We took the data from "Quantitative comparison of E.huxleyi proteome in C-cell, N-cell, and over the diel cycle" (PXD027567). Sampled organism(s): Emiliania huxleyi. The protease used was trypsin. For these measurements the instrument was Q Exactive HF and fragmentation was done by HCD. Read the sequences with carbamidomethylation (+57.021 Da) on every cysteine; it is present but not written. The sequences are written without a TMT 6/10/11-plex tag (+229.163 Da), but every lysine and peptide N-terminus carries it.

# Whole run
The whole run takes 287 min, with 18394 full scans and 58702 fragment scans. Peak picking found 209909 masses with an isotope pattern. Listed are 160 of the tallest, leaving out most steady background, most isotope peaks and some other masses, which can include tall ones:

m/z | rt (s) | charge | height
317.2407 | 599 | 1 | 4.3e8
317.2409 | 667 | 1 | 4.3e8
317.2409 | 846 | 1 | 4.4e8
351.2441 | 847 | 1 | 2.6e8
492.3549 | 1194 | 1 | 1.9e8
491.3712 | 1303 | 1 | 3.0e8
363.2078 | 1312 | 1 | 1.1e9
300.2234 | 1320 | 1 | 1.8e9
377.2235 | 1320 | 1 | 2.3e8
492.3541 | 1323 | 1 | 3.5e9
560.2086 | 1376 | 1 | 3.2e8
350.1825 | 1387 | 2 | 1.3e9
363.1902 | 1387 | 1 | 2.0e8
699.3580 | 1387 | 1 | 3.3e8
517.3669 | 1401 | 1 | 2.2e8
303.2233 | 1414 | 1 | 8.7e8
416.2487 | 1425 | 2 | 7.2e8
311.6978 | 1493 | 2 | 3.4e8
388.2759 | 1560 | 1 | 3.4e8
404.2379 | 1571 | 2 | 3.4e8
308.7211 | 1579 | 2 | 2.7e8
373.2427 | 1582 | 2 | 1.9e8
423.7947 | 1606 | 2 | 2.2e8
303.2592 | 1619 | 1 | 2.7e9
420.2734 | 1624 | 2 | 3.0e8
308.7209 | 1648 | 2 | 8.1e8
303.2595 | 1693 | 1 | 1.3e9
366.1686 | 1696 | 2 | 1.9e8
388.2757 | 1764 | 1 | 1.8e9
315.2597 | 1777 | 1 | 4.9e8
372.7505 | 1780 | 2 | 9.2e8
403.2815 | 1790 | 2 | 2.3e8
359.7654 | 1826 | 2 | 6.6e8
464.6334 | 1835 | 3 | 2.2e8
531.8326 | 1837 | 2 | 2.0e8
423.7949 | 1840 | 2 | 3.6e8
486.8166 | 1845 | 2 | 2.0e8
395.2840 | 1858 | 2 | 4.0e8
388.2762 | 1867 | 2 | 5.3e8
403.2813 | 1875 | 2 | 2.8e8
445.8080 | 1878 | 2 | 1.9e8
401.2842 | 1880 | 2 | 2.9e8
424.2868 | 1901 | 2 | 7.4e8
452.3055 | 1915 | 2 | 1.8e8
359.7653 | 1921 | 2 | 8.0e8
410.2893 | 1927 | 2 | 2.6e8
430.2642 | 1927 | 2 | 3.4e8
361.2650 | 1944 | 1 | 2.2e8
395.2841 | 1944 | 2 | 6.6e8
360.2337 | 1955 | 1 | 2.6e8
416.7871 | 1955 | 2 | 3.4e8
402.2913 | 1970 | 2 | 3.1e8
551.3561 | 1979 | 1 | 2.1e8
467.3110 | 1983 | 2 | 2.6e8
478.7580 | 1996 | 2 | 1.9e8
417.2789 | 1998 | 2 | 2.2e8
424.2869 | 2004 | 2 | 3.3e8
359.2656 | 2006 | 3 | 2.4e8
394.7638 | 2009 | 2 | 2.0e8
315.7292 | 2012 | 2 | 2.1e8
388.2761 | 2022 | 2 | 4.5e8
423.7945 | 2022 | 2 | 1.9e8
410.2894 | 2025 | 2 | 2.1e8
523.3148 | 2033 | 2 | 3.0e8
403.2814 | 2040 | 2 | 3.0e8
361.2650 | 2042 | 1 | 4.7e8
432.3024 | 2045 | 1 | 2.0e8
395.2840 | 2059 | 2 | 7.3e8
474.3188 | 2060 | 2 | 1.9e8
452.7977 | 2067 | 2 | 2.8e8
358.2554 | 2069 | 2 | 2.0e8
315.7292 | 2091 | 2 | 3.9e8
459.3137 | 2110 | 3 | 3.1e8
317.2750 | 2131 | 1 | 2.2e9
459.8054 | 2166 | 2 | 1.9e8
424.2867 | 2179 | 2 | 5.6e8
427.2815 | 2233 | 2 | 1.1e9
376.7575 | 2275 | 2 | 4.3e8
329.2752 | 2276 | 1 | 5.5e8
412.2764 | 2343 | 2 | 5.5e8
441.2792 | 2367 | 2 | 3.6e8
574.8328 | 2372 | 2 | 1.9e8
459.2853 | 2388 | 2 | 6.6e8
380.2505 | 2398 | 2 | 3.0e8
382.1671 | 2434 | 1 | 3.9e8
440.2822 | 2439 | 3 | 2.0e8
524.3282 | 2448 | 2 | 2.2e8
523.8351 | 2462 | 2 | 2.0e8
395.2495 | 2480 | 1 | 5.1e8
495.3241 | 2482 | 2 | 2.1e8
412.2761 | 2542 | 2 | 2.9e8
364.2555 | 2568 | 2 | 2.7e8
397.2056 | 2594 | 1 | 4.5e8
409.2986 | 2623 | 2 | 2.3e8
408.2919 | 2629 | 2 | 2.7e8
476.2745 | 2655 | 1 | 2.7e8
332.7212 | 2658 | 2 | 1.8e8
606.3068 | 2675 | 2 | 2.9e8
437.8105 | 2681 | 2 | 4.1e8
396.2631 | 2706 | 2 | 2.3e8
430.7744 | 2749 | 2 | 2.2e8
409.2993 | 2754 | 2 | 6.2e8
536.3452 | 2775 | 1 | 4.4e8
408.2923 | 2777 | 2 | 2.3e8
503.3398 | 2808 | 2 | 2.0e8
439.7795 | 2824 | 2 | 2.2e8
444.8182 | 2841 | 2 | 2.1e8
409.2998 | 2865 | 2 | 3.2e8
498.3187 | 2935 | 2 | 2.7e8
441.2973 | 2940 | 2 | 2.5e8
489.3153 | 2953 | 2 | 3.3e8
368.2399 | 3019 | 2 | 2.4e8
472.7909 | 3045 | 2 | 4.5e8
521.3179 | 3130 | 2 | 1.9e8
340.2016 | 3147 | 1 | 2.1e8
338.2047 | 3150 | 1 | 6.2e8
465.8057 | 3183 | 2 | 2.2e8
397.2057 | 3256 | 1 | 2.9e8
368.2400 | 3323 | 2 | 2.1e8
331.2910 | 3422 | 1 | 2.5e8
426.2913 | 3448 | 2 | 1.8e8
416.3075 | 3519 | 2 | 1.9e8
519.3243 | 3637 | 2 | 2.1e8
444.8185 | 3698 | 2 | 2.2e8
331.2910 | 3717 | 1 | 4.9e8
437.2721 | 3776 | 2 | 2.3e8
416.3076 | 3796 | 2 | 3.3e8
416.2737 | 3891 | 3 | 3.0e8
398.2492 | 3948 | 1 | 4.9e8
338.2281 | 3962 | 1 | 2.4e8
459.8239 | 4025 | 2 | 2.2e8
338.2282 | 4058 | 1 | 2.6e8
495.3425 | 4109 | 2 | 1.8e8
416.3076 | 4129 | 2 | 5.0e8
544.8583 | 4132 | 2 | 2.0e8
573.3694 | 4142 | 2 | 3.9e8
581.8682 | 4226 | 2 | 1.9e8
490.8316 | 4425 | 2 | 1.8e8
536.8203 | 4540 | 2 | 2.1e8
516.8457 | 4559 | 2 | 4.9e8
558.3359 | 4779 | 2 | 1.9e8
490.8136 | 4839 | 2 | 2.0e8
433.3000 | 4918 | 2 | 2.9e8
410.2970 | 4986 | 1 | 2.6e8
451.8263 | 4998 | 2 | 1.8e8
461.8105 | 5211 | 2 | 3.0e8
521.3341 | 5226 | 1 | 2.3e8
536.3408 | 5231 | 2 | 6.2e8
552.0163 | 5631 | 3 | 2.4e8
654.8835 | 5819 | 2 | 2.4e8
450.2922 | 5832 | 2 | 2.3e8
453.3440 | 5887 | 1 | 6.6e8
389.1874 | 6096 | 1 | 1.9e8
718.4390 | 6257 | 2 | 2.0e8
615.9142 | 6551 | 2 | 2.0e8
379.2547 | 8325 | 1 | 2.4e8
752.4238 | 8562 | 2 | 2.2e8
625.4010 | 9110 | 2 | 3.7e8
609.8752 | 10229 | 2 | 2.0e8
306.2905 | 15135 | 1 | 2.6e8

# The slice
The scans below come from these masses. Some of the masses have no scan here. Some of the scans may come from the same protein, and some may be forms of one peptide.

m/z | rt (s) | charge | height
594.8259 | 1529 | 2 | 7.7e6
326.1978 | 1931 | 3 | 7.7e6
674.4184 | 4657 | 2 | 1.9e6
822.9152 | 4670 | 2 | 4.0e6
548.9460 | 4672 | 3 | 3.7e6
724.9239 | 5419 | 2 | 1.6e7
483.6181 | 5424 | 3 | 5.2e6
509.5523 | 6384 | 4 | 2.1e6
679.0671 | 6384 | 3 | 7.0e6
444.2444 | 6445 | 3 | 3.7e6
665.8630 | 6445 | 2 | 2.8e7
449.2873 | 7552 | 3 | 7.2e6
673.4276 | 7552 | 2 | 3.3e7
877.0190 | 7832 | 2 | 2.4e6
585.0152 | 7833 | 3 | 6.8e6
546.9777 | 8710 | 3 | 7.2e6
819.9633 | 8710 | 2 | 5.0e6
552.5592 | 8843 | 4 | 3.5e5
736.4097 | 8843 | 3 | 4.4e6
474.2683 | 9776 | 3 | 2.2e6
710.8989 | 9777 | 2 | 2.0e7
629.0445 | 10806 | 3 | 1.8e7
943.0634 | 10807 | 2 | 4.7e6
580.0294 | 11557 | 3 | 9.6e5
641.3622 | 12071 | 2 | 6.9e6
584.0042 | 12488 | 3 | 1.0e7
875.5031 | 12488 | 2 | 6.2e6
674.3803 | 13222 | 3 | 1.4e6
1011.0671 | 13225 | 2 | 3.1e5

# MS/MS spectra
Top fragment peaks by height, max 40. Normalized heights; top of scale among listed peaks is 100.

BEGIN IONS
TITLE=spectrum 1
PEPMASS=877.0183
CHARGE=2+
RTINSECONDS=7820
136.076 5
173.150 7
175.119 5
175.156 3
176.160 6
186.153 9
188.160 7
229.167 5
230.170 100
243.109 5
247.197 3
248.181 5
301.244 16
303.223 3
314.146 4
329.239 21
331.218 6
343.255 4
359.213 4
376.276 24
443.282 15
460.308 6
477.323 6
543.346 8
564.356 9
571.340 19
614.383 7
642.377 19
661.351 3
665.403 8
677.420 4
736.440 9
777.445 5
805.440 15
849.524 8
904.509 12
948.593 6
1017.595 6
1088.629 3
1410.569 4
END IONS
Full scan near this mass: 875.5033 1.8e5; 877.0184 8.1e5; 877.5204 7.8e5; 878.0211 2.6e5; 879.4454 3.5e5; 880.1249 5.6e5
Peptide matches:
1) VNQAYVIATSTK	confident
Protein: 60S ribosomal protein L6 (EHUX00137_LOCUS25128, A0A7S3WJL4)
Fragment assignments:
intact tag: 230.170
y1: 376.276
b1: 329.239
b4: 642.377
b3: 571.340
a1: 301.244
b2: 443.282
b5: 805.440
b6: 904.509
y3: 564.356
y5: 736.440
a3: 543.346
y4: 665.403
y6: 849.524
a4: 614.383
y2: 477.323
b7: 1017.595
y7: 948.593
int(NQ): 243.109
a5: 777.445
immonium Y: 136.076
int(NQA): 314.146
b8: 1088.629

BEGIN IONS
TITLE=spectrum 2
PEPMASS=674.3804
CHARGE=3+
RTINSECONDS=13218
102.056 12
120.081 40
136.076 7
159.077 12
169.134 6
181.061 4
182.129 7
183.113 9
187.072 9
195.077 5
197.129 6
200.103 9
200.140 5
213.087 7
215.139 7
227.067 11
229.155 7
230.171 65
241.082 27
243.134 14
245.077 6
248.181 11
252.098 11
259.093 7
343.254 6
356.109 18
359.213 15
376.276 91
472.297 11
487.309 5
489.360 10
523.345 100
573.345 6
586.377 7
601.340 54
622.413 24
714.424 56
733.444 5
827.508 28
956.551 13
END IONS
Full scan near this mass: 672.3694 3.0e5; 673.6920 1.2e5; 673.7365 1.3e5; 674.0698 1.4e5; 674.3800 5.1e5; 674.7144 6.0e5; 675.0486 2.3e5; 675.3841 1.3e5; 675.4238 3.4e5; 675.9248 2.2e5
Peptide matches:
1) ELELLEEDAQVFK	confident
Protein: Prefoldin subunit 6 (EHUX00137_LOCUS25848, A0A7S3SRY1)
Fragment assignments:
y2: 523.345
y1: 376.276
intact tag: 230.171
b4: 714.424
b3: 601.340
immonium F: 120.081
b5: 827.508
int(EE-H2O): 241.082
y3: 622.413
b1: 359.213
int(LE): 243.134
b6: 956.551
int(DA-CO): 159.077
immonium E: 102.056
int(ED-H2O): 227.067
b2: 472.297
int(AQ): 200.103
int(DA): 187.072
int(LE-CO): 215.139
int(EE): 259.093
a3: 573.345
int(ED): 245.077
y4-NH3: 733.444

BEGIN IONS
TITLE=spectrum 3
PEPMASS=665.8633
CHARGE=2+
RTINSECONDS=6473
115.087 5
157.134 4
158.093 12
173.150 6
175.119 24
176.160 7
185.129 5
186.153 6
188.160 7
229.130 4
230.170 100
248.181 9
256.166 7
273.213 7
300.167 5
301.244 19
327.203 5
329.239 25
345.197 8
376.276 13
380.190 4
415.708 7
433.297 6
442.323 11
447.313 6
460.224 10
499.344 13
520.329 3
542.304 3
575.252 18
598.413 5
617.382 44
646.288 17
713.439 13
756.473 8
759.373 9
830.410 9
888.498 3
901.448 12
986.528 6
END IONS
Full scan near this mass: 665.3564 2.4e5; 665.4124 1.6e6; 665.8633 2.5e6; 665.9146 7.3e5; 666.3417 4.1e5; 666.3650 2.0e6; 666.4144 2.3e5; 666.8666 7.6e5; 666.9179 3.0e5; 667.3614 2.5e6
Peptide matches:
1) DDDAIAAIAAR	confident
Protein: Uncharacterized protein (EMIHUDRAFT_442270, R1DC28)
Fragment assignments:
intact tag: 230.170
y1: 175.119
b3: 575.252
b4: 646.288
b7: 901.448
y1-NH3: 158.093
b2: 460.224
b6: 830.410
b5: 759.373
y8: 756.473
b1: 345.197
int(AIA): 256.166
y10: 986.528
y3-NH3: 300.167
int(AIAA): 327.203
y2-NH3: 229.130

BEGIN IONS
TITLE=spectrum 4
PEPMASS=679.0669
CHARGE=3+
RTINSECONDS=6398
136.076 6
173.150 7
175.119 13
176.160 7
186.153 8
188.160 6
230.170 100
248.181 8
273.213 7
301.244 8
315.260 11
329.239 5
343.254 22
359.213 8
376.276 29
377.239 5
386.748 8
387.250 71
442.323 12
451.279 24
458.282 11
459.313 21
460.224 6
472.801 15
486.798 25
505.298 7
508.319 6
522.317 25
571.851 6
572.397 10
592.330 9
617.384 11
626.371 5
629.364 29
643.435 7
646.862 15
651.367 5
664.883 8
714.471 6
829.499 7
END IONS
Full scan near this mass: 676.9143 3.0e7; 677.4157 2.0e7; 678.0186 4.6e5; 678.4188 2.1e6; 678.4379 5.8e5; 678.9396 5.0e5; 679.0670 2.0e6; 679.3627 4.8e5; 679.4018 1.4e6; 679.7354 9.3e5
Peptide matches:
1) KADQAAVDAALM(ox)K	confident
Protein: 60S ribosomal protein L6 (EHUX00137_LOCUS25128, A0A7S3WJL4)
Fragment assignments:
intact tag: 230.170
b3^2: 387.250
b8^2: 629.364
y1: 376.276
b5^2: 486.798
b6^2: 522.317
b4^2: 451.279
y2-CH4SO: 459.313
y3-CH4SO: 572.397
b9^2: 664.883
y4-CH4SO: 643.435
y6-CH4SO: 829.499
y2-H2O: 505.298
b7^2: 571.851
y5-CH4SO: 714.471

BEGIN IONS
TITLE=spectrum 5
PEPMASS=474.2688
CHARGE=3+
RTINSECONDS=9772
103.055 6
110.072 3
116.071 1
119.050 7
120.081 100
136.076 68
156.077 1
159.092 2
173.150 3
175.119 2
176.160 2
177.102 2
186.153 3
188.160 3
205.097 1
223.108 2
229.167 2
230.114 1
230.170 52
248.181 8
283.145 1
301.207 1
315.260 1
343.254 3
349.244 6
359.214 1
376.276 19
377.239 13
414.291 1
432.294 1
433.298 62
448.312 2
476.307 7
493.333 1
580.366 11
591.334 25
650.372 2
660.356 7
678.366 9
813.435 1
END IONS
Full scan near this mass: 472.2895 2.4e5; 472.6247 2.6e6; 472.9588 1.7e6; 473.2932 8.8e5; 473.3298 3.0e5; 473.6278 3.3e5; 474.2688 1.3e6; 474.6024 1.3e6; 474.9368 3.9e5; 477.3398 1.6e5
Peptide matches:
1) FVDSYFGK	confident
Protein: 60S ribosomal protein L6 (EHUX00137_LOCUS25128, A0A7S3WJL4)
Fragment assignments:
immonium F: 120.081
immonium Y: 136.076
y2: 433.298
intact tag: 230.170
b3: 591.334
y1: 376.276
b1: 377.239
y3: 580.366
b4: 678.366
b2: 476.307
b4-H2O: 660.356
a1: 349.244
a2: 448.312
a4: 650.372
int(FG-CO): 177.102
int(FG): 205.097
y5-NH3: 813.435

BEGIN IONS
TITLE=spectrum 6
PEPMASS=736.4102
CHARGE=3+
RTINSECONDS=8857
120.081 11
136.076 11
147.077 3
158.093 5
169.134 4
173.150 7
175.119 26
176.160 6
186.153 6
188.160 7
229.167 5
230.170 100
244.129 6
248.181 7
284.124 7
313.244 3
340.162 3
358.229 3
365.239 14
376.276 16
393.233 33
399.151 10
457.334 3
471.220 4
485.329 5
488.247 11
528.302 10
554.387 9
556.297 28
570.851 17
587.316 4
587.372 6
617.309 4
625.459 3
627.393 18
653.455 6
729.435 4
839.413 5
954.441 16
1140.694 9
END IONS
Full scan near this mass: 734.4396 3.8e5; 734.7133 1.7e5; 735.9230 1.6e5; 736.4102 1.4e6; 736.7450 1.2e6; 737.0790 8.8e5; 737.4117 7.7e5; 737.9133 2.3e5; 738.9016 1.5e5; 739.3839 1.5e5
Peptide matches:
1) YYPADDIPVKVPSER	confident
Protein: 60S ribosomal protein L6 (EHUX00137_LOCUS25128, A0A7S3WJL4)
Fragment assignments:
intact tag: 230.170
b1: 393.233
b2: 556.297
y1: 175.119
y9^2: 627.393
y8^2: 570.851
b6: 954.441
a1: 365.239
y4: 488.247
immonium Y: 136.076
int(PADD): 399.151
a2: 528.302
int(PVK): 554.387
y8: 1140.694
int(PAD): 284.124
int(PVKV): 653.455
b5: 839.413
y1-NH3: 158.093
y5: 587.316
y4-NH3: 471.220
int(VK): 457.334

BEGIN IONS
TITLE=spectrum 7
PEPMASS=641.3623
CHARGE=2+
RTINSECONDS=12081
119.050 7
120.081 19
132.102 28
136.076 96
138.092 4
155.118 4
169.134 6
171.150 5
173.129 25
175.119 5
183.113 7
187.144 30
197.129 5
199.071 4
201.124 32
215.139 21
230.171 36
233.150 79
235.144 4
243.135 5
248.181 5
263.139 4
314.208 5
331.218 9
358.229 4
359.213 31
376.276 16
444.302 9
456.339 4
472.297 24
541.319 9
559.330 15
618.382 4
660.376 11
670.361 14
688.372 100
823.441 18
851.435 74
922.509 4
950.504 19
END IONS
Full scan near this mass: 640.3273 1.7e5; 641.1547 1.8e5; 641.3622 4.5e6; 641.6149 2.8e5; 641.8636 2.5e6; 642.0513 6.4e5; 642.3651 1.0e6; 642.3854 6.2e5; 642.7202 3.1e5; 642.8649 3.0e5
Peptide matches:
1) EISEYVVTL	confident
Protein: ATP synthase subunit b, chloroplastic (atpF, Q4G399)
Fragment assignments:
b4: 688.372
immonium Y: 136.076
y2: 233.150
b5: 851.435
intact tag: 230.171
int(IS): 201.124
b1: 359.213
y1: 132.102
int(IS-CO): 173.129
b2: 472.297
y2-H2O: 215.139
b6: 950.504
a5: 823.441
b3: 559.330
b4-H2O: 670.361
a4: 660.376
a2: 444.302
a1: 331.218
b3-H2O: 541.319
int(IS-H2O): 183.113
y3-H2O: 314.208
a6: 922.509
int(YV): 263.139
int(YV-CO): 235.144

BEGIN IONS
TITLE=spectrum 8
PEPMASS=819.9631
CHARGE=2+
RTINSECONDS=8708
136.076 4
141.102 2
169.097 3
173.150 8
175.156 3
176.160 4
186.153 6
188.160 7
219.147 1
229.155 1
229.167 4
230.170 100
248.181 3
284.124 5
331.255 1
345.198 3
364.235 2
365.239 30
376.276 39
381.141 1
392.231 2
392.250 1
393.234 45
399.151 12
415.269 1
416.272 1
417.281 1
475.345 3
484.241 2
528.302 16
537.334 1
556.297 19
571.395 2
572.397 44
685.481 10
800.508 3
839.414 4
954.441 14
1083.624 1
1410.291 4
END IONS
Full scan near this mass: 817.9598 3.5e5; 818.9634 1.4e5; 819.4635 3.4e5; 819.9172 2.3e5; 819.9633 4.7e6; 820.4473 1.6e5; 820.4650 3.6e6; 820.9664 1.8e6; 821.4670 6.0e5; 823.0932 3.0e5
Relative to scan 6, the neutral mass is about 568.30 Da lighter. The peaks in common include scan 6's b1, b2, b5 and b6. Shifted by that mass: that scan's y8 to 572.397 (y3 here).
Peptide matches:
1) YYPADDIPVK	confident
Protein: 60S ribosomal protein L6 (EHUX00137_LOCUS25128, A0A7S3WJL4)
Fragment assignments:
intact tag: 230.170
b1: 393.234
y3: 572.397
y1: 376.276
a1: 365.239
b2: 556.297
a2: 528.302
b6: 954.441
int(PADD): 399.151
y4: 685.481
int(PAD): 284.124
b5: 839.414
immonium Y: 136.076
y5: 800.508
y2: 475.345
int(PA): 169.097
int(PA-CO): 141.102
y8: 1083.624

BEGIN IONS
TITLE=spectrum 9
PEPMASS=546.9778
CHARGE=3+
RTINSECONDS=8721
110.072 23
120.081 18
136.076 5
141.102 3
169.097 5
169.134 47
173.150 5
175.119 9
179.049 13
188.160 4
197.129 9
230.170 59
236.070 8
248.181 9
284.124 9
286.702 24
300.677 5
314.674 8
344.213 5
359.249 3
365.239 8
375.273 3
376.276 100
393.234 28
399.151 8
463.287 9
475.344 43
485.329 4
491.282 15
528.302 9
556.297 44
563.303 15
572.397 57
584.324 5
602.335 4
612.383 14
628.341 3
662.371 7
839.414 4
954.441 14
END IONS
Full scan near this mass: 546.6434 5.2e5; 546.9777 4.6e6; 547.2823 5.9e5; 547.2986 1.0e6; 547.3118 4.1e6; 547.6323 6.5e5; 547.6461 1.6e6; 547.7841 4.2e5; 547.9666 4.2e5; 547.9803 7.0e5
The same neutral mass as scan 8, in a different charge state and at about the same time. Shared peaks include scan 8's b1, b2, b5, b6, y1, y2 and y3.
Peptide matches:
1) YYPADDIPVK	confident
Protein: 60S ribosomal protein L6 (EHUX00137_LOCUS25128, A0A7S3WJL4)
Fragment assignments:
y1: 376.276
intact tag: 230.170
y3: 572.397
int(PV-CO): 169.134
b2: 556.297
y2: 475.344
b1: 393.234
y3^2: 286.702
b6: 954.441
int(PV): 197.129
int(PAD): 284.124
a2: 528.302
int(PADD): 399.151
a1: 365.239
immonium Y: 136.076
int(PA): 169.097
b5: 839.414
y1-NH3: 359.249
int(PA-CO): 141.102

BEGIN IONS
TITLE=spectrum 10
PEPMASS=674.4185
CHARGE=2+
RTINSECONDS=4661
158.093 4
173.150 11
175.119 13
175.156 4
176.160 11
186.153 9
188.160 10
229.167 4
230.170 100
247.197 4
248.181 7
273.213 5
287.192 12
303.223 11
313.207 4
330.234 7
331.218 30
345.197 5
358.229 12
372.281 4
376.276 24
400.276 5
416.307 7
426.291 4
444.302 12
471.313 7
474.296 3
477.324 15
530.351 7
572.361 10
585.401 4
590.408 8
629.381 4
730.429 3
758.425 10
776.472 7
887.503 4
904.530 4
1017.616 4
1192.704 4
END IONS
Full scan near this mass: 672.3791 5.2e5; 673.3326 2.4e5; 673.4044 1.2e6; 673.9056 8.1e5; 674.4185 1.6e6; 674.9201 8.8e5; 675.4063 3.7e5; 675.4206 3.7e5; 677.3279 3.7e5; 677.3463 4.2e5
Peptide matches:
1) TIQGEITK	confident
Protein: Prefoldin subunit 6 (EHUX00137_LOCUS25848, A0A7S3SRY1)
Fragment assignments:
intact tag: 230.170
b1: 331.218
y1: 376.276
y2: 477.324
b2: 444.302
a1: 303.223
b5: 758.425
b3: 572.361
y3: 590.408
a2: 416.307
y5: 776.472
b4: 629.381
y7: 1017.616
y6: 904.530
b2-H2O: 426.291
y6-NH3: 887.503
a5: 730.429

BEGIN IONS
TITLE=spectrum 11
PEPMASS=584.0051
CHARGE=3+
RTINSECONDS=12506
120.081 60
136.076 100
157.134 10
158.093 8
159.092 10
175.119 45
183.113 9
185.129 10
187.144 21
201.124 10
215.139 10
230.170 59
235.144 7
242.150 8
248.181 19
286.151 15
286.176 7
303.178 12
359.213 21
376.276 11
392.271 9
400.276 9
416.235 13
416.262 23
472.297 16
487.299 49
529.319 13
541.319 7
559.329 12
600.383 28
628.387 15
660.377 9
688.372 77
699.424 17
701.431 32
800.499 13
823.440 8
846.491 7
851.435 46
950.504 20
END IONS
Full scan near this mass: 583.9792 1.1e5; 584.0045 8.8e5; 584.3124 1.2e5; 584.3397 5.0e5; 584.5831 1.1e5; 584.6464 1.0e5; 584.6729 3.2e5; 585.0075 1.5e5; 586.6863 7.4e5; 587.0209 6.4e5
Against scan 7, the neutral mass is about 468.28 Da heavier. The peaks in common include that scan's b1, b2, b3, b4, b5 and b6. Moved by the same mass: scan 7's y1 to 600.383 (y5 here), y2 to 701.431 (y6 here).
Peptide matches:
1) EISEYVVTLALQR	confident
Protein: ATP synthase subunit b, chloroplastic (atpF, Q4G399)
Fragment assignments:
immonium Y: 136.076
b4: 688.372
intact tag: 230.170
y4: 487.299
b5: 851.435
y1: 175.119
y6: 701.431
y5: 600.383
y3: 416.262
int(TL-CO): 187.144
b1: 359.213
b6: 950.504
b2: 472.297
y2-NH3: 286.151
y7: 800.499
y2: 303.178
b3: 559.329
int(IS): 201.124
int(TL): 215.139
int(LA-CO): 157.134
int(LA): 185.129
a4: 660.377
int(IS-H2O): 183.113
a5: 823.440
y1-NH3: 158.093
int(LQ): 242.150
b3-H2O: 541.319
int(TLA): 286.176

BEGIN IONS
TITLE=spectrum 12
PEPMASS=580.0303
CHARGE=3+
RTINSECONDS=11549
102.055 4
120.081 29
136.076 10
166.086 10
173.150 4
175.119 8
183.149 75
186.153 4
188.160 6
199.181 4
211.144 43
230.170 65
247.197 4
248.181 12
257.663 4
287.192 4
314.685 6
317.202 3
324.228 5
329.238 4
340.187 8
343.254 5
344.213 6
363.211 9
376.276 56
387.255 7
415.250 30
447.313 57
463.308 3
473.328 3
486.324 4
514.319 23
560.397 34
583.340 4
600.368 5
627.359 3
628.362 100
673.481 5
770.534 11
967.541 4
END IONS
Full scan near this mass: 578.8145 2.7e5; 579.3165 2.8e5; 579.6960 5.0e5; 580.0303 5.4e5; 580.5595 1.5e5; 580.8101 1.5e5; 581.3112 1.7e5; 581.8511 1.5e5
Peptide matches:
1) GGAVNPLEPLLAK picked at isotope +1	confident
Protein: Prefoldin subunit 6 (EHUX00137_LOCUS25848, A0A7S3SRY1)
Fragment assignments:
b5: 628.362
int(PL-CO): 183.149
intact tag: 230.170
y2: 447.313
y1: 376.276
int(PL): 211.144
y3: 560.397
b3: 415.250
b4: 514.319
y5: 770.534
int(PLE): 340.187
a3: 387.255
b2: 344.213
int(PLL): 324.228
y4: 673.481
a5: 600.368
b8: 967.541
a4: 486.324
b1: 287.192
immonium E: 102.055

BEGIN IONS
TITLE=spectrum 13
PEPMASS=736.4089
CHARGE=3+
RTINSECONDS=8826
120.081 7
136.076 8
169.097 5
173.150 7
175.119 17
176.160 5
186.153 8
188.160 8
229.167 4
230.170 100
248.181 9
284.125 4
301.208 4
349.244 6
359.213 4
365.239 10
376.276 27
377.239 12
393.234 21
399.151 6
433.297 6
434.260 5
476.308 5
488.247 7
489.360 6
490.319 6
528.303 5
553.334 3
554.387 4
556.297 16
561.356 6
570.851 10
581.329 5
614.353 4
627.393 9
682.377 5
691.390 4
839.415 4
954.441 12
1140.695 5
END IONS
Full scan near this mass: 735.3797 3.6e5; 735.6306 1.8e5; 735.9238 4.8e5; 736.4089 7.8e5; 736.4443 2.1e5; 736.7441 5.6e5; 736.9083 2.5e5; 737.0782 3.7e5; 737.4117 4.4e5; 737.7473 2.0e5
Same precursor as scan 6. The peaks in common include that scan's b2, b5, b6, y1, y4, y8, y8^2 and y9^2.
Peptide matches:
1) YYPADDIPVKVPSER	confident
Protein: 60S ribosomal protein L6 (EHUX00137_LOCUS25128, A0A7S3WJL4)
Fragment assignments:
intact tag: 230.170
b1: 393.234
y1: 175.119
b2: 556.297
b6: 954.441
y8^2: 570.851
a1: 365.239
y9^2: 627.393
immonium Y: 136.076
y4: 488.247
int(PADD): 399.151
a2: 528.303
y8: 1140.695
int(PVK): 554.387
b5: 839.415
int(PAD): 284.125

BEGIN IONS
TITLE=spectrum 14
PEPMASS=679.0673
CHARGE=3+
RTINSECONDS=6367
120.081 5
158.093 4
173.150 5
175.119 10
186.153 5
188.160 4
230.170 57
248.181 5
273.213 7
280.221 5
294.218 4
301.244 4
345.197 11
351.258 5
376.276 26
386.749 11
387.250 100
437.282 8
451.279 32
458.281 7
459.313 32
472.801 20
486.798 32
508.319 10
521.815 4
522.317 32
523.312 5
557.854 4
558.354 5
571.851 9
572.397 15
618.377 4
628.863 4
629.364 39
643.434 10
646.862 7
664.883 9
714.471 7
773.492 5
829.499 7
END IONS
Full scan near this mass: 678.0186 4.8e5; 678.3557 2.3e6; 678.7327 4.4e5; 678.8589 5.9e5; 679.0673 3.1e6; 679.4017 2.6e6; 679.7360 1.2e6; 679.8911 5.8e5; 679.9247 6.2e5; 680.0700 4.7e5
The same precursor as scan 4. The peaks in common include scan 4's b3^2, b4^2, b5^2, b6^2, b7^2, b8^2, b9^2 and y1.
Peptide matches:
1) KADQAAVDAALM(ox)K	confident
Protein: 60S ribosomal protein L6 (EHUX00137_LOCUS25128, A0A7S3WJL4)
Fragment assignments:
b3^2: 387.250
intact tag: 230.170
b8^2: 629.364
b4^2: 451.279
b6^2: 522.317
b5^2: 486.798
y2-CH4SO: 459.313
y1: 376.276
y3-CH4SO: 572.397
y4-CH4SO: 643.434
b9^2: 664.883
b7^2: 571.851
y6-CH4SO: 829.499
y5-CH4SO: 714.471
b3: 773.492
y2: 523.312
b1^2: 294.218

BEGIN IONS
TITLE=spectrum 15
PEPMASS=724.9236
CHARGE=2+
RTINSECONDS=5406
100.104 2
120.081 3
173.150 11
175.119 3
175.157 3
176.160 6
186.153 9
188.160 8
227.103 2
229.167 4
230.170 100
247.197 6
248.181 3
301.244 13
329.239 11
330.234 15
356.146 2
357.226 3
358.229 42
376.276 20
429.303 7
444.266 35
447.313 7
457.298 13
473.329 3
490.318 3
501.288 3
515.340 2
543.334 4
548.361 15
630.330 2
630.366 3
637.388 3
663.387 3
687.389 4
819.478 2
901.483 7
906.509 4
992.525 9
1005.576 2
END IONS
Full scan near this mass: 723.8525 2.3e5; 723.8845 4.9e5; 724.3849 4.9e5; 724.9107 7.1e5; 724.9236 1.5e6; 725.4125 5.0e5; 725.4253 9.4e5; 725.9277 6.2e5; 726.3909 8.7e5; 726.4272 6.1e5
Peptide matches:
1) VDVSGVDTAK	confident
Protein: 60S ribosomal protein L6 (EHUX00137_LOCUS25128, A0A7S3WJL4)
Fragment assignments:
intact tag: 230.170
b2: 444.266
y1: 376.276
y3: 548.361
a1: 301.244
b1: 329.239
y2-H2O: 429.303
b7: 901.483
y2: 447.313
y7: 906.509
b3: 543.334
b5: 687.389
y4: 663.387
b4: 630.366
y6: 819.478
a3: 515.340
y8: 1005.576

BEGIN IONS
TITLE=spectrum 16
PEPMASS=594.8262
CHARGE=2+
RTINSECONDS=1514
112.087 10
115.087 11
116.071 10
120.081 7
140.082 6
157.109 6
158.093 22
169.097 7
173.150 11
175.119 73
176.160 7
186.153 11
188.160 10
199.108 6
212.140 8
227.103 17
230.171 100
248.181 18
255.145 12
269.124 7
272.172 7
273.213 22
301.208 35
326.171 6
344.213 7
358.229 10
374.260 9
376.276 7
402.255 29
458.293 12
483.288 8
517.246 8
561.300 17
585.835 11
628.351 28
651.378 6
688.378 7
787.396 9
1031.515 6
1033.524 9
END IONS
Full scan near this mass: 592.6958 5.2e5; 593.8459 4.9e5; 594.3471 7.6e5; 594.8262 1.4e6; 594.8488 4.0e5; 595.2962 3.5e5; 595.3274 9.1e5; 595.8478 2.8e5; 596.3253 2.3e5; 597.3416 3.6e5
Peptide matches:
1) ATPEVSAER	confident
Protein: 60S ribosomal protein L6 (EHUX00137_LOCUS25128, A0A7S3WJL4)
Fragment assignments:
intact tag: 230.171
y1: 175.119
b1: 301.208
b2: 402.255
b4: 628.351
y1-NH3: 158.093
a1: 273.213
y5: 561.300
immonium R-NH3: 112.087
a2: 374.260
y7: 787.396
y1-H2O: 157.109
int(PEV): 326.171

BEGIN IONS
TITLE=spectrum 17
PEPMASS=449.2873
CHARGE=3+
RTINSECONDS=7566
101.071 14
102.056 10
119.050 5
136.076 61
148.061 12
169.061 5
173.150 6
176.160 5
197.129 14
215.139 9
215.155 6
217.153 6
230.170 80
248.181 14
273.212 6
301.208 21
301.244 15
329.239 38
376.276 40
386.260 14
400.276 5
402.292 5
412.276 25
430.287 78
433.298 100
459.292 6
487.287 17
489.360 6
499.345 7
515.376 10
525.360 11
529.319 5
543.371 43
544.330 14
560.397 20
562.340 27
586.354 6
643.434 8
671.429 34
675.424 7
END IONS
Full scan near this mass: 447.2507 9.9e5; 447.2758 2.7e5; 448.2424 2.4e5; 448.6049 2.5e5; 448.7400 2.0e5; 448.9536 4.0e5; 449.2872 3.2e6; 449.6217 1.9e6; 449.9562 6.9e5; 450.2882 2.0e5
Peptide matches:
1) VTLQLEGK	confident
Protein: ATP synthase subunit b, chloroplastic (atpF, Q4G399)
Fragment assignments:
y2: 433.298
intact tag: 230.170
b2: 430.287
b3: 543.371
y1: 376.276
b1: 329.239
b4: 671.429
y3: 562.340
b2-H2O: 412.276
a1: 301.244
int(TL-H2O): 197.129
immonium Q: 101.071
y3-H2O: 544.330
b3-H2O: 525.360
immonium E: 102.056
a3: 515.376
int(TL): 215.139
a4: 643.434
y4: 675.424
y2^2: 217.153
a2: 402.292

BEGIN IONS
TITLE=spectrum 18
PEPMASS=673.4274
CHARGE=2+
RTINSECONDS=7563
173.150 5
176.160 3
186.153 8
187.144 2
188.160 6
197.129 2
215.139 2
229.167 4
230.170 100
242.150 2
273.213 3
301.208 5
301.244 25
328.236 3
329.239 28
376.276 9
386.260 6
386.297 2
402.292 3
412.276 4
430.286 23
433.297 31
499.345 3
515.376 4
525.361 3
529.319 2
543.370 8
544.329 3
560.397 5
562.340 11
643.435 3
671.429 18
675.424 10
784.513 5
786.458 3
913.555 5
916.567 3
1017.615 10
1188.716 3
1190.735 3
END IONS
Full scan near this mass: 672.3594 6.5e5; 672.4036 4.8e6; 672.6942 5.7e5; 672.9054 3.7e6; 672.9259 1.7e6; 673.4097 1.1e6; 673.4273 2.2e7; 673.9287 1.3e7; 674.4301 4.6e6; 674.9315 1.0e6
The same neutral mass as scan 17, in a different charge state and at about the same time. The peaks in common include scan 17's b1, b2, b3, b4, y1, y2, y3 and y4.
Peptide matches:
1) VTLQLEGK	confident
Protein: ATP synthase subunit b, chloroplastic (atpF, Q4G399)
Fragment assignments:
intact tag: 230.170
y2: 433.297
b1: 329.239
a1: 301.244
b2: 430.286
b4: 671.429
y3: 562.340
y7: 1017.615
y4: 675.424
y1: 376.276
b3: 543.370
b5: 784.513
b6: 913.555
b2-H2O: 412.276
a3: 515.376
b3-H2O: 525.361
y6: 916.567
a2: 402.292
y5-NH3: 786.458
a4: 643.435
y3-H2O: 544.329
int(TL-CO): 187.144
int(LQ): 242.150
int(TL-H2O): 197.129
int(TL): 215.139

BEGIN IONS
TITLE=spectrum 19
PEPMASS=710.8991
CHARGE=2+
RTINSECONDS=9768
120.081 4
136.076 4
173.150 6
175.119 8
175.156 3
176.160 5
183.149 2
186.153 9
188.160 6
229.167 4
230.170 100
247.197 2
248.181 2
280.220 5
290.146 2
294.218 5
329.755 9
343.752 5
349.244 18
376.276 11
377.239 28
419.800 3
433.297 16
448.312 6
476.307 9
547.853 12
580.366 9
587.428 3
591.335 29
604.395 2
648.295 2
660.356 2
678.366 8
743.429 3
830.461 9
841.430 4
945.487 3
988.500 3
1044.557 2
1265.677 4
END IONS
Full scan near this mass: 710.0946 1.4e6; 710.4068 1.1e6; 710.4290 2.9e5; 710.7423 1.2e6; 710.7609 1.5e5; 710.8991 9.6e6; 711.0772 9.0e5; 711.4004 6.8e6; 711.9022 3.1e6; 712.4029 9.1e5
Same neutral mass as scan 5, at another charge and at about the same time. Shared peaks include scan 5's b1, b2, b3, b4, y1, y2 and y3.
Peptide matches:
1) FVDSYFGK	confident
Protein: 60S ribosomal protein L6 (EHUX00137_LOCUS25128, A0A7S3WJL4)
Fragment assignments:
intact tag: 230.170
b3: 591.335
b1: 377.239
a1: 349.244
y2: 433.297
y1: 376.276
y5: 830.461
b2: 476.307
y3: 580.366
b4: 678.366
a2: 448.312
immonium Y: 136.076
b5: 841.430
immonium F: 120.081
y6: 945.487
y4: 743.429
b6: 988.500
b4-H2O: 660.356
y7: 1044.557

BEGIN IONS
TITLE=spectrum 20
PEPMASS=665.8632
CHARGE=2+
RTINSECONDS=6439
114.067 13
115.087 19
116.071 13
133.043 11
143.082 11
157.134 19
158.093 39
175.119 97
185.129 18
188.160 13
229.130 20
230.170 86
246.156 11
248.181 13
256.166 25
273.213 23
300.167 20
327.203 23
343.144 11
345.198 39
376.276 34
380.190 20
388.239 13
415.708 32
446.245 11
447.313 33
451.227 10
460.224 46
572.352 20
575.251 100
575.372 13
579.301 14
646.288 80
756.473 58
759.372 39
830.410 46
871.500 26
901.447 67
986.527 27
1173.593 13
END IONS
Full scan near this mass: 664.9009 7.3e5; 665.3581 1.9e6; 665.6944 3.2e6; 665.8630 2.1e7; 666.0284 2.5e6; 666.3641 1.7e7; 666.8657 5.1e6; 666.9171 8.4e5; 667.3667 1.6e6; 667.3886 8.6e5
Same precursor as scan 3. Recurring here: that scan's b3, b4, b5, b6, b7, y1, y8 and y10.
Peptide matches:
1) DDDAIAAIAAR	confident
Protein: Uncharacterized protein (EMIHUDRAFT_442270, R1DC28)
Fragment assignments:
b3: 575.251
y1: 175.119
intact tag: 230.170
b4: 646.288
b7: 901.447
y8: 756.473
b2: 460.224
b6: 830.410
b5: 759.372
y1-NH3: 158.093
b1: 345.198
y10: 986.527
y9: 871.500
int(AIA): 256.166
int(AIAA): 327.203
y6: 572.352
y2-NH3: 229.130
y3-NH3: 300.167
int(AA-CO): 115.087
int(AI-CO): 157.134
int(AI): 185.129
y2: 246.156
int(AA): 143.082

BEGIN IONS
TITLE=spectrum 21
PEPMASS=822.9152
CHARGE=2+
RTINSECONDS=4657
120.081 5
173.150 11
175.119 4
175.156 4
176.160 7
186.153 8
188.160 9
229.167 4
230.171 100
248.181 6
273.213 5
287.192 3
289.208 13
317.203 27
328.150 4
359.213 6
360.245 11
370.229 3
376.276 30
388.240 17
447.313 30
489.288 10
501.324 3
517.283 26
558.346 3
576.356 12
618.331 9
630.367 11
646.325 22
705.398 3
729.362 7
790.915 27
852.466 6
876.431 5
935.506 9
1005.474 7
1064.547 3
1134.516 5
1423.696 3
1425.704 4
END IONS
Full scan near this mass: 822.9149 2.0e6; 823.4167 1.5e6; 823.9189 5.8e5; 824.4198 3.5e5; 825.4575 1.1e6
Peptide matches:
1) SAEEM(ox)FEEAK	confident
Protein: 60S ribosomal protein L6 (EHUX00137_LOCUS25128, A0A7S3WJL4)
Fragment assignments:
intact tag: 230.171
y1: 376.276
y2: 447.313
precursor-CH4SO^2: 790.915
b1: 317.203
b3: 517.283
b4: 646.325
b2: 388.240
a1: 289.208
y3: 576.356
a2: 360.245
a3: 489.288
y6-CH4SO: 935.506
a4: 618.331
b5-CH4SO: 729.362
b7-CH4SO: 1005.474
y5: 852.466
b6-CH4SO: 876.431
b8-CH4SO: 1134.516
immonium F: 120.081
y3-H2O: 558.346
b2-H2O: 370.229
y7-CH4SO: 1064.547
y4: 705.398

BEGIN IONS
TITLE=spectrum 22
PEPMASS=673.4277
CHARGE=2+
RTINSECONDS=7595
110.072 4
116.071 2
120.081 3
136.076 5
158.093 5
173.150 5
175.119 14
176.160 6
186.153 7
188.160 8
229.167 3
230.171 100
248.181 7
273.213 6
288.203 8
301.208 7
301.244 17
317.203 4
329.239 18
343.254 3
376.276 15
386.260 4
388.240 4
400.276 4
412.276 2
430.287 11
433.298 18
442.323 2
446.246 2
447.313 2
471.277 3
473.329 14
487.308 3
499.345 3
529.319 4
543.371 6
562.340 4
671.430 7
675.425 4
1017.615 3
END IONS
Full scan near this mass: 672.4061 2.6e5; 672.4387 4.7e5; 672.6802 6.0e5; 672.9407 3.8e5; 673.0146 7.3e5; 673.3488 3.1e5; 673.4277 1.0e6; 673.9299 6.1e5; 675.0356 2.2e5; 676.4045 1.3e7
Same precursor as scan 18. The peaks in common include that scan's b2, b3, b4, y1, y2, y3, y4 and y7.
Peptide matches:
1) VTLQLEGK	confident
Protein: ATP synthase subunit b, chloroplastic (atpF, Q4G399)
Fragment assignments:
intact tag: 230.171
b1: 329.239
y2: 433.298
a1: 301.244
y1: 376.276
b2: 430.287
b4: 671.430
b3: 543.371
y3: 562.340
y4: 675.425
y7: 1017.615
b2-H2O: 412.276

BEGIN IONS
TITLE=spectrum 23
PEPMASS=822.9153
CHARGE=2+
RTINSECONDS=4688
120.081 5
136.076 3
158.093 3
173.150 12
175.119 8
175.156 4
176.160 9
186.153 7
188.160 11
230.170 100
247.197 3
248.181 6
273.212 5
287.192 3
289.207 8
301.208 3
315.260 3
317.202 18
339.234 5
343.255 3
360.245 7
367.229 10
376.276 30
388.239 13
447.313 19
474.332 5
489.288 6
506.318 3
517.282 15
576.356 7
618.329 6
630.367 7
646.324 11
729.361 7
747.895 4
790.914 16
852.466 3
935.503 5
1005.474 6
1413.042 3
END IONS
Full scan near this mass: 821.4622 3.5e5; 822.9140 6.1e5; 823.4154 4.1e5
Same precursor as scan 21. The peaks in common include that scan's b1, b2, b3, b4, y1, y2, y3 and y5.
Peptide matches:
1) SAEEM(ox)FEEAK	confident
Protein: 60S ribosomal protein L6 (EHUX00137_LOCUS25128, A0A7S3WJL4)
Fragment assignments:
intact tag: 230.170
y1: 376.276
y2: 447.313
b1: 317.202
precursor-CH4SO^2: 790.914
b3: 517.282
b2: 388.239
b4: 646.324
a1: 289.207
b5-CH4SO: 729.361
y3: 576.356
a2: 360.245
a4: 618.329
a3: 489.288
b7-CH4SO: 1005.474
immonium F: 120.081
y6-CH4SO: 935.503
y5: 852.466

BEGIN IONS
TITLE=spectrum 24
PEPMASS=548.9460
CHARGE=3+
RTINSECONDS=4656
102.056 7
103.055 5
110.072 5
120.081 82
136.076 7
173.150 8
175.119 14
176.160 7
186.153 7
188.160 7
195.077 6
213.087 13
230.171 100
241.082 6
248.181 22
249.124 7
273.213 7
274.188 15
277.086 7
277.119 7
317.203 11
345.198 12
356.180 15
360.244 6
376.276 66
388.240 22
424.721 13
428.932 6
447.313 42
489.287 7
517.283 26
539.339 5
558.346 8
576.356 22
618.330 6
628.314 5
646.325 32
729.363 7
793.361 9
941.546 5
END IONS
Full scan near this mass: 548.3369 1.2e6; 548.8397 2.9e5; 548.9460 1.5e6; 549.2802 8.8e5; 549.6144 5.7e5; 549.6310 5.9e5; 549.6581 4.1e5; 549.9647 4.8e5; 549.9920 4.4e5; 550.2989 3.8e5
The same neutral mass as scan 23, in a different charge state. The peaks in common include that scan's b1, b2, b3, b4, y1, y2 and y3.
Peptide matches:
1) SAEEM(ox)FEEAK	confident
Protein: 60S ribosomal protein L6 (EHUX00137_LOCUS25128, A0A7S3WJL4)
Fragment assignments:
intact tag: 230.171
immonium F: 120.081
y1: 376.276
y2: 447.313
b4: 646.325
b3: 517.283
y3: 576.356
b2: 388.240
b1: 317.203
b5: 793.361
y3-H2O: 558.346
int(FE): 277.119
immonium E: 102.056
int(FE-CO): 249.124
int(EM(ox)): 277.086
b5-CH4SO: 729.363
a3: 489.287
a4: 618.330
a2: 360.244
b4-H2O: 628.314

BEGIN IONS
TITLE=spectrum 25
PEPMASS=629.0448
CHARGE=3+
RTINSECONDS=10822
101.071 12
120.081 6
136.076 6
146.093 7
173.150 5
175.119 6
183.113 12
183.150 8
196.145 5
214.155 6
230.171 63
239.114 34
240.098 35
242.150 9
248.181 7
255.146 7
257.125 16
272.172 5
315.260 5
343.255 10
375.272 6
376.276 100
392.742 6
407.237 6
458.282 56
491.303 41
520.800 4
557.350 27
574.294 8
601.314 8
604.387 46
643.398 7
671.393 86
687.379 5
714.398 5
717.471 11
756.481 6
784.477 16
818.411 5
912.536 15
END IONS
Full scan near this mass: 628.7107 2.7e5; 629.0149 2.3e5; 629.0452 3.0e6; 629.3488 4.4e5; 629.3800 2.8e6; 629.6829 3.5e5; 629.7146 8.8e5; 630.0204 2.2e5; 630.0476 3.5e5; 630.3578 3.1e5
Peptide matches:
1) LDVNLQQQIIDK	confident
Protein: ATP synthase subunit b, chloroplastic (atpF, Q4G399)
Fragment assignments:
y1: 376.276
b4: 671.393
intact tag: 230.171
b2: 458.282
y3: 604.387
y2: 491.303
b3: 557.350
b5: 784.477
int(QQ): 257.125
b6: 912.536
immonium Q: 101.071
y4: 717.471
b1: 343.255
int(LQ): 242.150
a4: 643.398
a5: 756.481
int(LQ-CO): 214.155
a1: 315.260

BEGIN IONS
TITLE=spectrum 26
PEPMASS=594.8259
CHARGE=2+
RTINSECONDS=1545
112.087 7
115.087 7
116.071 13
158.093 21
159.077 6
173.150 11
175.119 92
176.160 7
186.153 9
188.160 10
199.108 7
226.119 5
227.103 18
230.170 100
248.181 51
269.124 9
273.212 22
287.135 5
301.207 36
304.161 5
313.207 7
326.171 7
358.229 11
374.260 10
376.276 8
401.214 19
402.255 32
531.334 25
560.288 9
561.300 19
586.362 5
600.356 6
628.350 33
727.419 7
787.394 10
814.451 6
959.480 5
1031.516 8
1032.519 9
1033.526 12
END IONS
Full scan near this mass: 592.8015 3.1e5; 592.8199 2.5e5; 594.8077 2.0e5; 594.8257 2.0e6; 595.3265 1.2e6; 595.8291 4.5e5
Same precursor as scan 16. Shared peaks include scan 16's b1, b2, b4, y1, y5 and y7.
Peptide matches:
1) ATPEVSAER	confident
Protein: 60S ribosomal protein L6 (EHUX00137_LOCUS25128, A0A7S3WJL4)
Fragment assignments:
intact tag: 230.170
y1: 175.119
b1: 301.207
b4: 628.350
b2: 402.255
a1: 273.212
y1-NH3: 158.093
y5: 561.300
int(PE): 227.103
y7: 787.394
a2: 374.260
int(TP): 199.108
int(PEV): 326.171
b5: 727.419
immonium R-NH3: 112.087
b6: 814.451
a4: 600.356
int(SA): 159.077
y2-NH3: 287.135
y2: 304.161

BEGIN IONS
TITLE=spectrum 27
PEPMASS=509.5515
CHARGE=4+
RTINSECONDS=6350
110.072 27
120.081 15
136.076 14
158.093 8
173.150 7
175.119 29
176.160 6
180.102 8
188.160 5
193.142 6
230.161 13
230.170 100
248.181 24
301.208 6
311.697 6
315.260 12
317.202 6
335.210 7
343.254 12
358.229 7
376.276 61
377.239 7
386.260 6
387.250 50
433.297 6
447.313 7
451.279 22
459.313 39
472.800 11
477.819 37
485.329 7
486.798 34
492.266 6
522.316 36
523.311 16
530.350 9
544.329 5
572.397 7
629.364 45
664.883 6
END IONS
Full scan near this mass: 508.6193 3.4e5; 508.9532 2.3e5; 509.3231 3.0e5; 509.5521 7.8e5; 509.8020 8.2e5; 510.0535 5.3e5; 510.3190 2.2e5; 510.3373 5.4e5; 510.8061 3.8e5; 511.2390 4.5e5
The same neutral mass as scan 4, in a different charge state. The peaks in common include that scan's b3^2, b4^2, b5^2, b6^2, b8^2, b9^2 and y1.
Peptide matches:
1) KADQAAVDAALM(ox)K	confident
Protein: 60S ribosomal protein L6 (EHUX00137_LOCUS25128, A0A7S3WJL4)
Fragment assignments:
intact tag: 230.170
y1: 376.276
b3^2: 387.250
b8^2: 629.364
y2-CH4SO: 459.313
b6^2: 522.316
b5^2: 486.798
b4^2: 451.279
y2: 523.311
y3-CH4SO: 572.397
b9^2: 664.883

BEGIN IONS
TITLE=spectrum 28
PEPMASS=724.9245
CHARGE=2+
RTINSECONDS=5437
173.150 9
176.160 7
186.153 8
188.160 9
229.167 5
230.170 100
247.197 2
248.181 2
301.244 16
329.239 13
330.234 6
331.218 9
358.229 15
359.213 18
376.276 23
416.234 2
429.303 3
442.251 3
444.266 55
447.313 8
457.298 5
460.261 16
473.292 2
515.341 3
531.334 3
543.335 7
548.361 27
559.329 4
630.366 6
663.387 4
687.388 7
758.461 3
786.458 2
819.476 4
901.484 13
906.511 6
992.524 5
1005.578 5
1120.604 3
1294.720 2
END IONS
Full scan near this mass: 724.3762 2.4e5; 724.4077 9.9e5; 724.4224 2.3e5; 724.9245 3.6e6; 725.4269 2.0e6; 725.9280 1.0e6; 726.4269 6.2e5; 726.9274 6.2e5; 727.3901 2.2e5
The same precursor as scan 15. The peaks in common include scan 15's b7, y1, y2, y3, y4, y6, y7 and y8.
Peptide matches:
1) VDVSGVDTAK	confident
Protein: 60S ribosomal protein L6 (EHUX00137_LOCUS25128, A0A7S3WJL4)
Fragment assignments:
intact tag: 230.170
b2: 444.266
y3: 548.361
y1: 376.276
a1: 301.244
b7: 901.484
b1: 329.239
y2: 447.313
b5: 687.388
b3: 543.335
y7: 906.511
b4: 630.366
y8: 1005.578
y6: 819.476
y4: 663.387
y3-NH3: 531.334
y2-H2O: 429.303
y9: 1120.604
a3: 515.341
a6: 758.461
b6: 786.458

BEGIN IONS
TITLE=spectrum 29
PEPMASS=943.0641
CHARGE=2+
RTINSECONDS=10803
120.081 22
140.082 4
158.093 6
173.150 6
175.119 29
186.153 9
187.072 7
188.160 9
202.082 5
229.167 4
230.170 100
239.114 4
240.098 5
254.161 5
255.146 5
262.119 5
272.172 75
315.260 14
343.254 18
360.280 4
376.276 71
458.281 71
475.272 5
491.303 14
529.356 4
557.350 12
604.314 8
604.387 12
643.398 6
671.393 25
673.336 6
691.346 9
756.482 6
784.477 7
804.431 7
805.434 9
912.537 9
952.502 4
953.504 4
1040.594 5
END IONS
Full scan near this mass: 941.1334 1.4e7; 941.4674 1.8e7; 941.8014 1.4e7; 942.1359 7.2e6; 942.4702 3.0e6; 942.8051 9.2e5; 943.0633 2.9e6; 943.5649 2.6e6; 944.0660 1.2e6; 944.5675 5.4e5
Same neutral mass as scan 25, at another charge and at about the same time. Shared peaks include scan 25's b2, b3, b4, b5, b6, y1, y2 and y3.
Peptide matches:
1) LDVNLQQQIIDK	confident
Protein: ATP synthase subunit b, chloroplastic (atpF, Q4G399)
Fragment assignments:
intact tag: 230.170
b2: 458.281
y1: 376.276
b4: 671.393
b1: 343.254
a1: 315.260
y2: 491.303
y3: 604.387
b3: 557.350
b6: 912.537
b5: 784.477
a5: 756.482
a4: 643.398
b7: 1040.594
a3: 529.356

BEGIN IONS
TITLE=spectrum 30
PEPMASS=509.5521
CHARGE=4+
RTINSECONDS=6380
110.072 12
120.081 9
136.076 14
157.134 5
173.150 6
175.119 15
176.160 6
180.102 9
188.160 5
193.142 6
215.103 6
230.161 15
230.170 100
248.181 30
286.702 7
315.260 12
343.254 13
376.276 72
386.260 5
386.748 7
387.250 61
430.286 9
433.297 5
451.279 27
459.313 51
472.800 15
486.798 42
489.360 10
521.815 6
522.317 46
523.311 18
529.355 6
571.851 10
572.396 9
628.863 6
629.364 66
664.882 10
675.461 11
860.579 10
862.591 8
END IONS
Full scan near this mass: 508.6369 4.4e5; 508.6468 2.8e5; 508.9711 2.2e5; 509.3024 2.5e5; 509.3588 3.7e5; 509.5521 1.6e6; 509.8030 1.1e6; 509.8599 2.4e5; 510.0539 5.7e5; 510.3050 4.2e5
Same neutral mass as scan 4, at another charge and at about the same time. The peaks in common include that scan's b3^2, b4^2, b5^2, b6^2, b7^2, b8^2, b9^2 and y1.
Peptide matches:
1) KADQAAVDAALM(ox)K	confident
Protein: 60S ribosomal protein L6 (EHUX00137_LOCUS25128, A0A7S3WJL4)
Fragment assignments:
intact tag: 230.170
y1: 376.276
b8^2: 629.364
b3^2: 387.250
y2-CH4SO: 459.313
b6^2: 522.317
b5^2: 486.798
b4^2: 451.279
y2: 523.311
b9^2: 664.882
b7^2: 571.851
y3-CH4SO: 572.396
int(VD): 215.103

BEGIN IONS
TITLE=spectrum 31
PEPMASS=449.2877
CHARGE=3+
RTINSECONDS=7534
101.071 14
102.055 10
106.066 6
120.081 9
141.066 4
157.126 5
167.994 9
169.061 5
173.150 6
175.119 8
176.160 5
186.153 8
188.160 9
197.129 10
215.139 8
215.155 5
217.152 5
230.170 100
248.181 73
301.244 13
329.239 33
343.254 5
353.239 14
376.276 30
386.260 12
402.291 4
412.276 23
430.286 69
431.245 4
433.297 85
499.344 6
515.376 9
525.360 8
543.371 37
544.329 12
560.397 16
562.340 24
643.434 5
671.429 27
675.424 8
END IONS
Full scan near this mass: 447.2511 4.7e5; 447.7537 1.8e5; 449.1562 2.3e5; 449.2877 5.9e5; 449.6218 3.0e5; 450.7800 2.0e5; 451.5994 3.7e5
The same neutral mass as scan 22, in a different charge state. Recurring here: scan 22's b1, b2, b3, b4, y1, y2, y3 and y4.
Peptide matches:
1) VTLQLEGK	confident
Protein: ATP synthase subunit b, chloroplastic (atpF, Q4G399)
Fragment assignments:
intact tag: 230.170
y2: 433.297
b2: 430.286
b3: 543.371
b1: 329.239
y1: 376.276
b4: 671.429
y3: 562.340
b2-H2O: 412.276
immonium Q: 101.071
a1: 301.244
y3-H2O: 544.329
int(TL-H2O): 197.129
immonium E: 102.055
a3: 515.376
b3-H2O: 525.360
int(TL): 215.139
y4: 675.424
y2^2: 217.152
a4: 643.434
a2: 402.291

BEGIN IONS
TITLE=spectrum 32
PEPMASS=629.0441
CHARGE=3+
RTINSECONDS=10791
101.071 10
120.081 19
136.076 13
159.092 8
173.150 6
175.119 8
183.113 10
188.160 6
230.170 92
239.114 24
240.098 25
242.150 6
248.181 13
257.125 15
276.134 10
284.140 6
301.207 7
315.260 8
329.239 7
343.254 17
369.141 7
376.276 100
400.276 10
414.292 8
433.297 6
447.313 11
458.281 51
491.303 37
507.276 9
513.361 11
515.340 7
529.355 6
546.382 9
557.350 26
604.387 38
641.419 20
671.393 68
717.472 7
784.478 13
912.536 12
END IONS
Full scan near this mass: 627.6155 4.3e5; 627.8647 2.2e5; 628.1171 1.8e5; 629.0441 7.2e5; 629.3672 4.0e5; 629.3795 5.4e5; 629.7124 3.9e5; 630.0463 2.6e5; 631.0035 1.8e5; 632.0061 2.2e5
Same precursor as scan 25. Shared peaks include that scan's b3, b4, b5, b6, y1, y2, y3 and y4.
Peptide matches:
1) LDVNLQQQIIDK	confident
Protein: ATP synthase subunit b, chloroplastic (atpF, Q4G399)
Fragment assignments:
y1: 376.276
intact tag: 230.170
b4: 671.393
b2: 458.281
y3: 604.387
y2: 491.303
b3: 557.350
b1: 343.254
int(QQ): 257.125
b5: 784.478
b6: 912.536
immonium Q: 101.071
a1: 315.260
y4: 717.472
int(LQ): 242.150
a3: 529.355

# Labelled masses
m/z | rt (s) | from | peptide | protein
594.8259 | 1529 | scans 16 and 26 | ATPEVSAER | 60S ribosomal protein L6 (A0A7S3WJL4)
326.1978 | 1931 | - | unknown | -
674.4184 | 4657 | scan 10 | TIQGEITK | Prefoldin subunit 6 (A0A7S3SRY1)
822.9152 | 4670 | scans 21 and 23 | SAEEM(ox)FEEAK | 60S ribosomal protein L6 (A0A7S3WJL4)
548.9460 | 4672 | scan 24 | SAEEM(ox)FEEAK | 60S ribosomal protein L6 (A0A7S3WJL4)
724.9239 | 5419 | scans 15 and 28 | VDVSGVDTAK | 60S ribosomal protein L6 (A0A7S3WJL4)
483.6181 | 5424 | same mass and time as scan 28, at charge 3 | VDVSGVDTAK | 60S ribosomal protein L6 (A0A7S3WJL4)
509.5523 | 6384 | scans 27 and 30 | KADQAAVDAALM(ox)K | 60S ribosomal protein L6 (A0A7S3WJL4)
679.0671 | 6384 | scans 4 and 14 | KADQAAVDAALM(ox)K | 60S ribosomal protein L6 (A0A7S3WJL4)
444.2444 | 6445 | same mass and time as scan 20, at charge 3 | DDDAIAAIAAR | Uncharacterized protein (R1DC28)
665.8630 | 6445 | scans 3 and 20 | DDDAIAAIAAR | Uncharacterized protein (R1DC28)
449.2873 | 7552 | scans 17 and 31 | VTLQLEGK | atpF
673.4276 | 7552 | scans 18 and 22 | VTLQLEGK | atpF
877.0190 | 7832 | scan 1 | VNQAYVIATSTK | 60S ribosomal protein L6 (A0A7S3WJL4)
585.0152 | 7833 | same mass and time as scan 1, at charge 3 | VNQAYVIATSTK | 60S ribosomal protein L6 (A0A7S3WJL4)
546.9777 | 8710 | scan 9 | YYPADDIPVK | 60S ribosomal protein L6 (A0A7S3WJL4)
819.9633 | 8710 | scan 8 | YYPADDIPVK | 60S ribosomal protein L6 (A0A7S3WJL4)
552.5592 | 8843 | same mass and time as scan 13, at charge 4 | YYPADDIPVKVPSER | 60S ribosomal protein L6 (A0A7S3WJL4)
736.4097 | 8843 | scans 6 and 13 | YYPADDIPVKVPSER | 60S ribosomal protein L6 (A0A7S3WJL4)
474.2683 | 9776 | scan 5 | FVDSYFGK | 60S ribosomal protein L6 (A0A7S3WJL4)
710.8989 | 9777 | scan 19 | FVDSYFGK | 60S ribosomal protein L6 (A0A7S3WJL4)
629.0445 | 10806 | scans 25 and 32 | LDVNLQQQIIDK | atpF
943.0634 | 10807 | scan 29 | LDVNLQQQIIDK | atpF
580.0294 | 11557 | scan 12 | GGAVNPLEPLLAK picked at isotope +1 | Prefoldin subunit 6 (A0A7S3SRY1)
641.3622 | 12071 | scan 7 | EISEYVVTL | atpF
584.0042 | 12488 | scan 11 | EISEYVVTLALQR | atpF
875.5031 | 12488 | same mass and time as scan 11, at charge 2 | EISEYVVTLALQR | atpF
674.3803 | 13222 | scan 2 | ELELLEEDAQVFK | Prefoldin subunit 6 (A0A7S3SRY1)
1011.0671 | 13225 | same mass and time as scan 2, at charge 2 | ELELLEEDAQVFK | Prefoldin subunit 6 (A0A7S3SRY1)

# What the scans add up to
- Scans 1, 4, 5, 6, 8, 9, 13, 14, 15, 16, 19, 21, 23, 24, 26, 27, 28 and 30: 8 peptides of 60S ribosomal protein L6 (EHUX00137_LOCUS25128, A0A7S3WJL4). These scans cover residues 19-33, 92-121 and 131-162 of its 190 residues.
- Scans 2, 10 and 12: 3 peptides of Prefoldin subunit 6 (EHUX00137_LOCUS25848, A0A7S3SRY1). These scans cover residues 12-24, 27-34 and 55-67 of its 144 residues.
- Scans 7, 11, 17, 18, 22, 25, 29, 31 and 32: 4 peptides of ATP synthase subunit b, chloroplastic (atpF, Q4G399). These scans cover residues 140-172 of its 179 residues.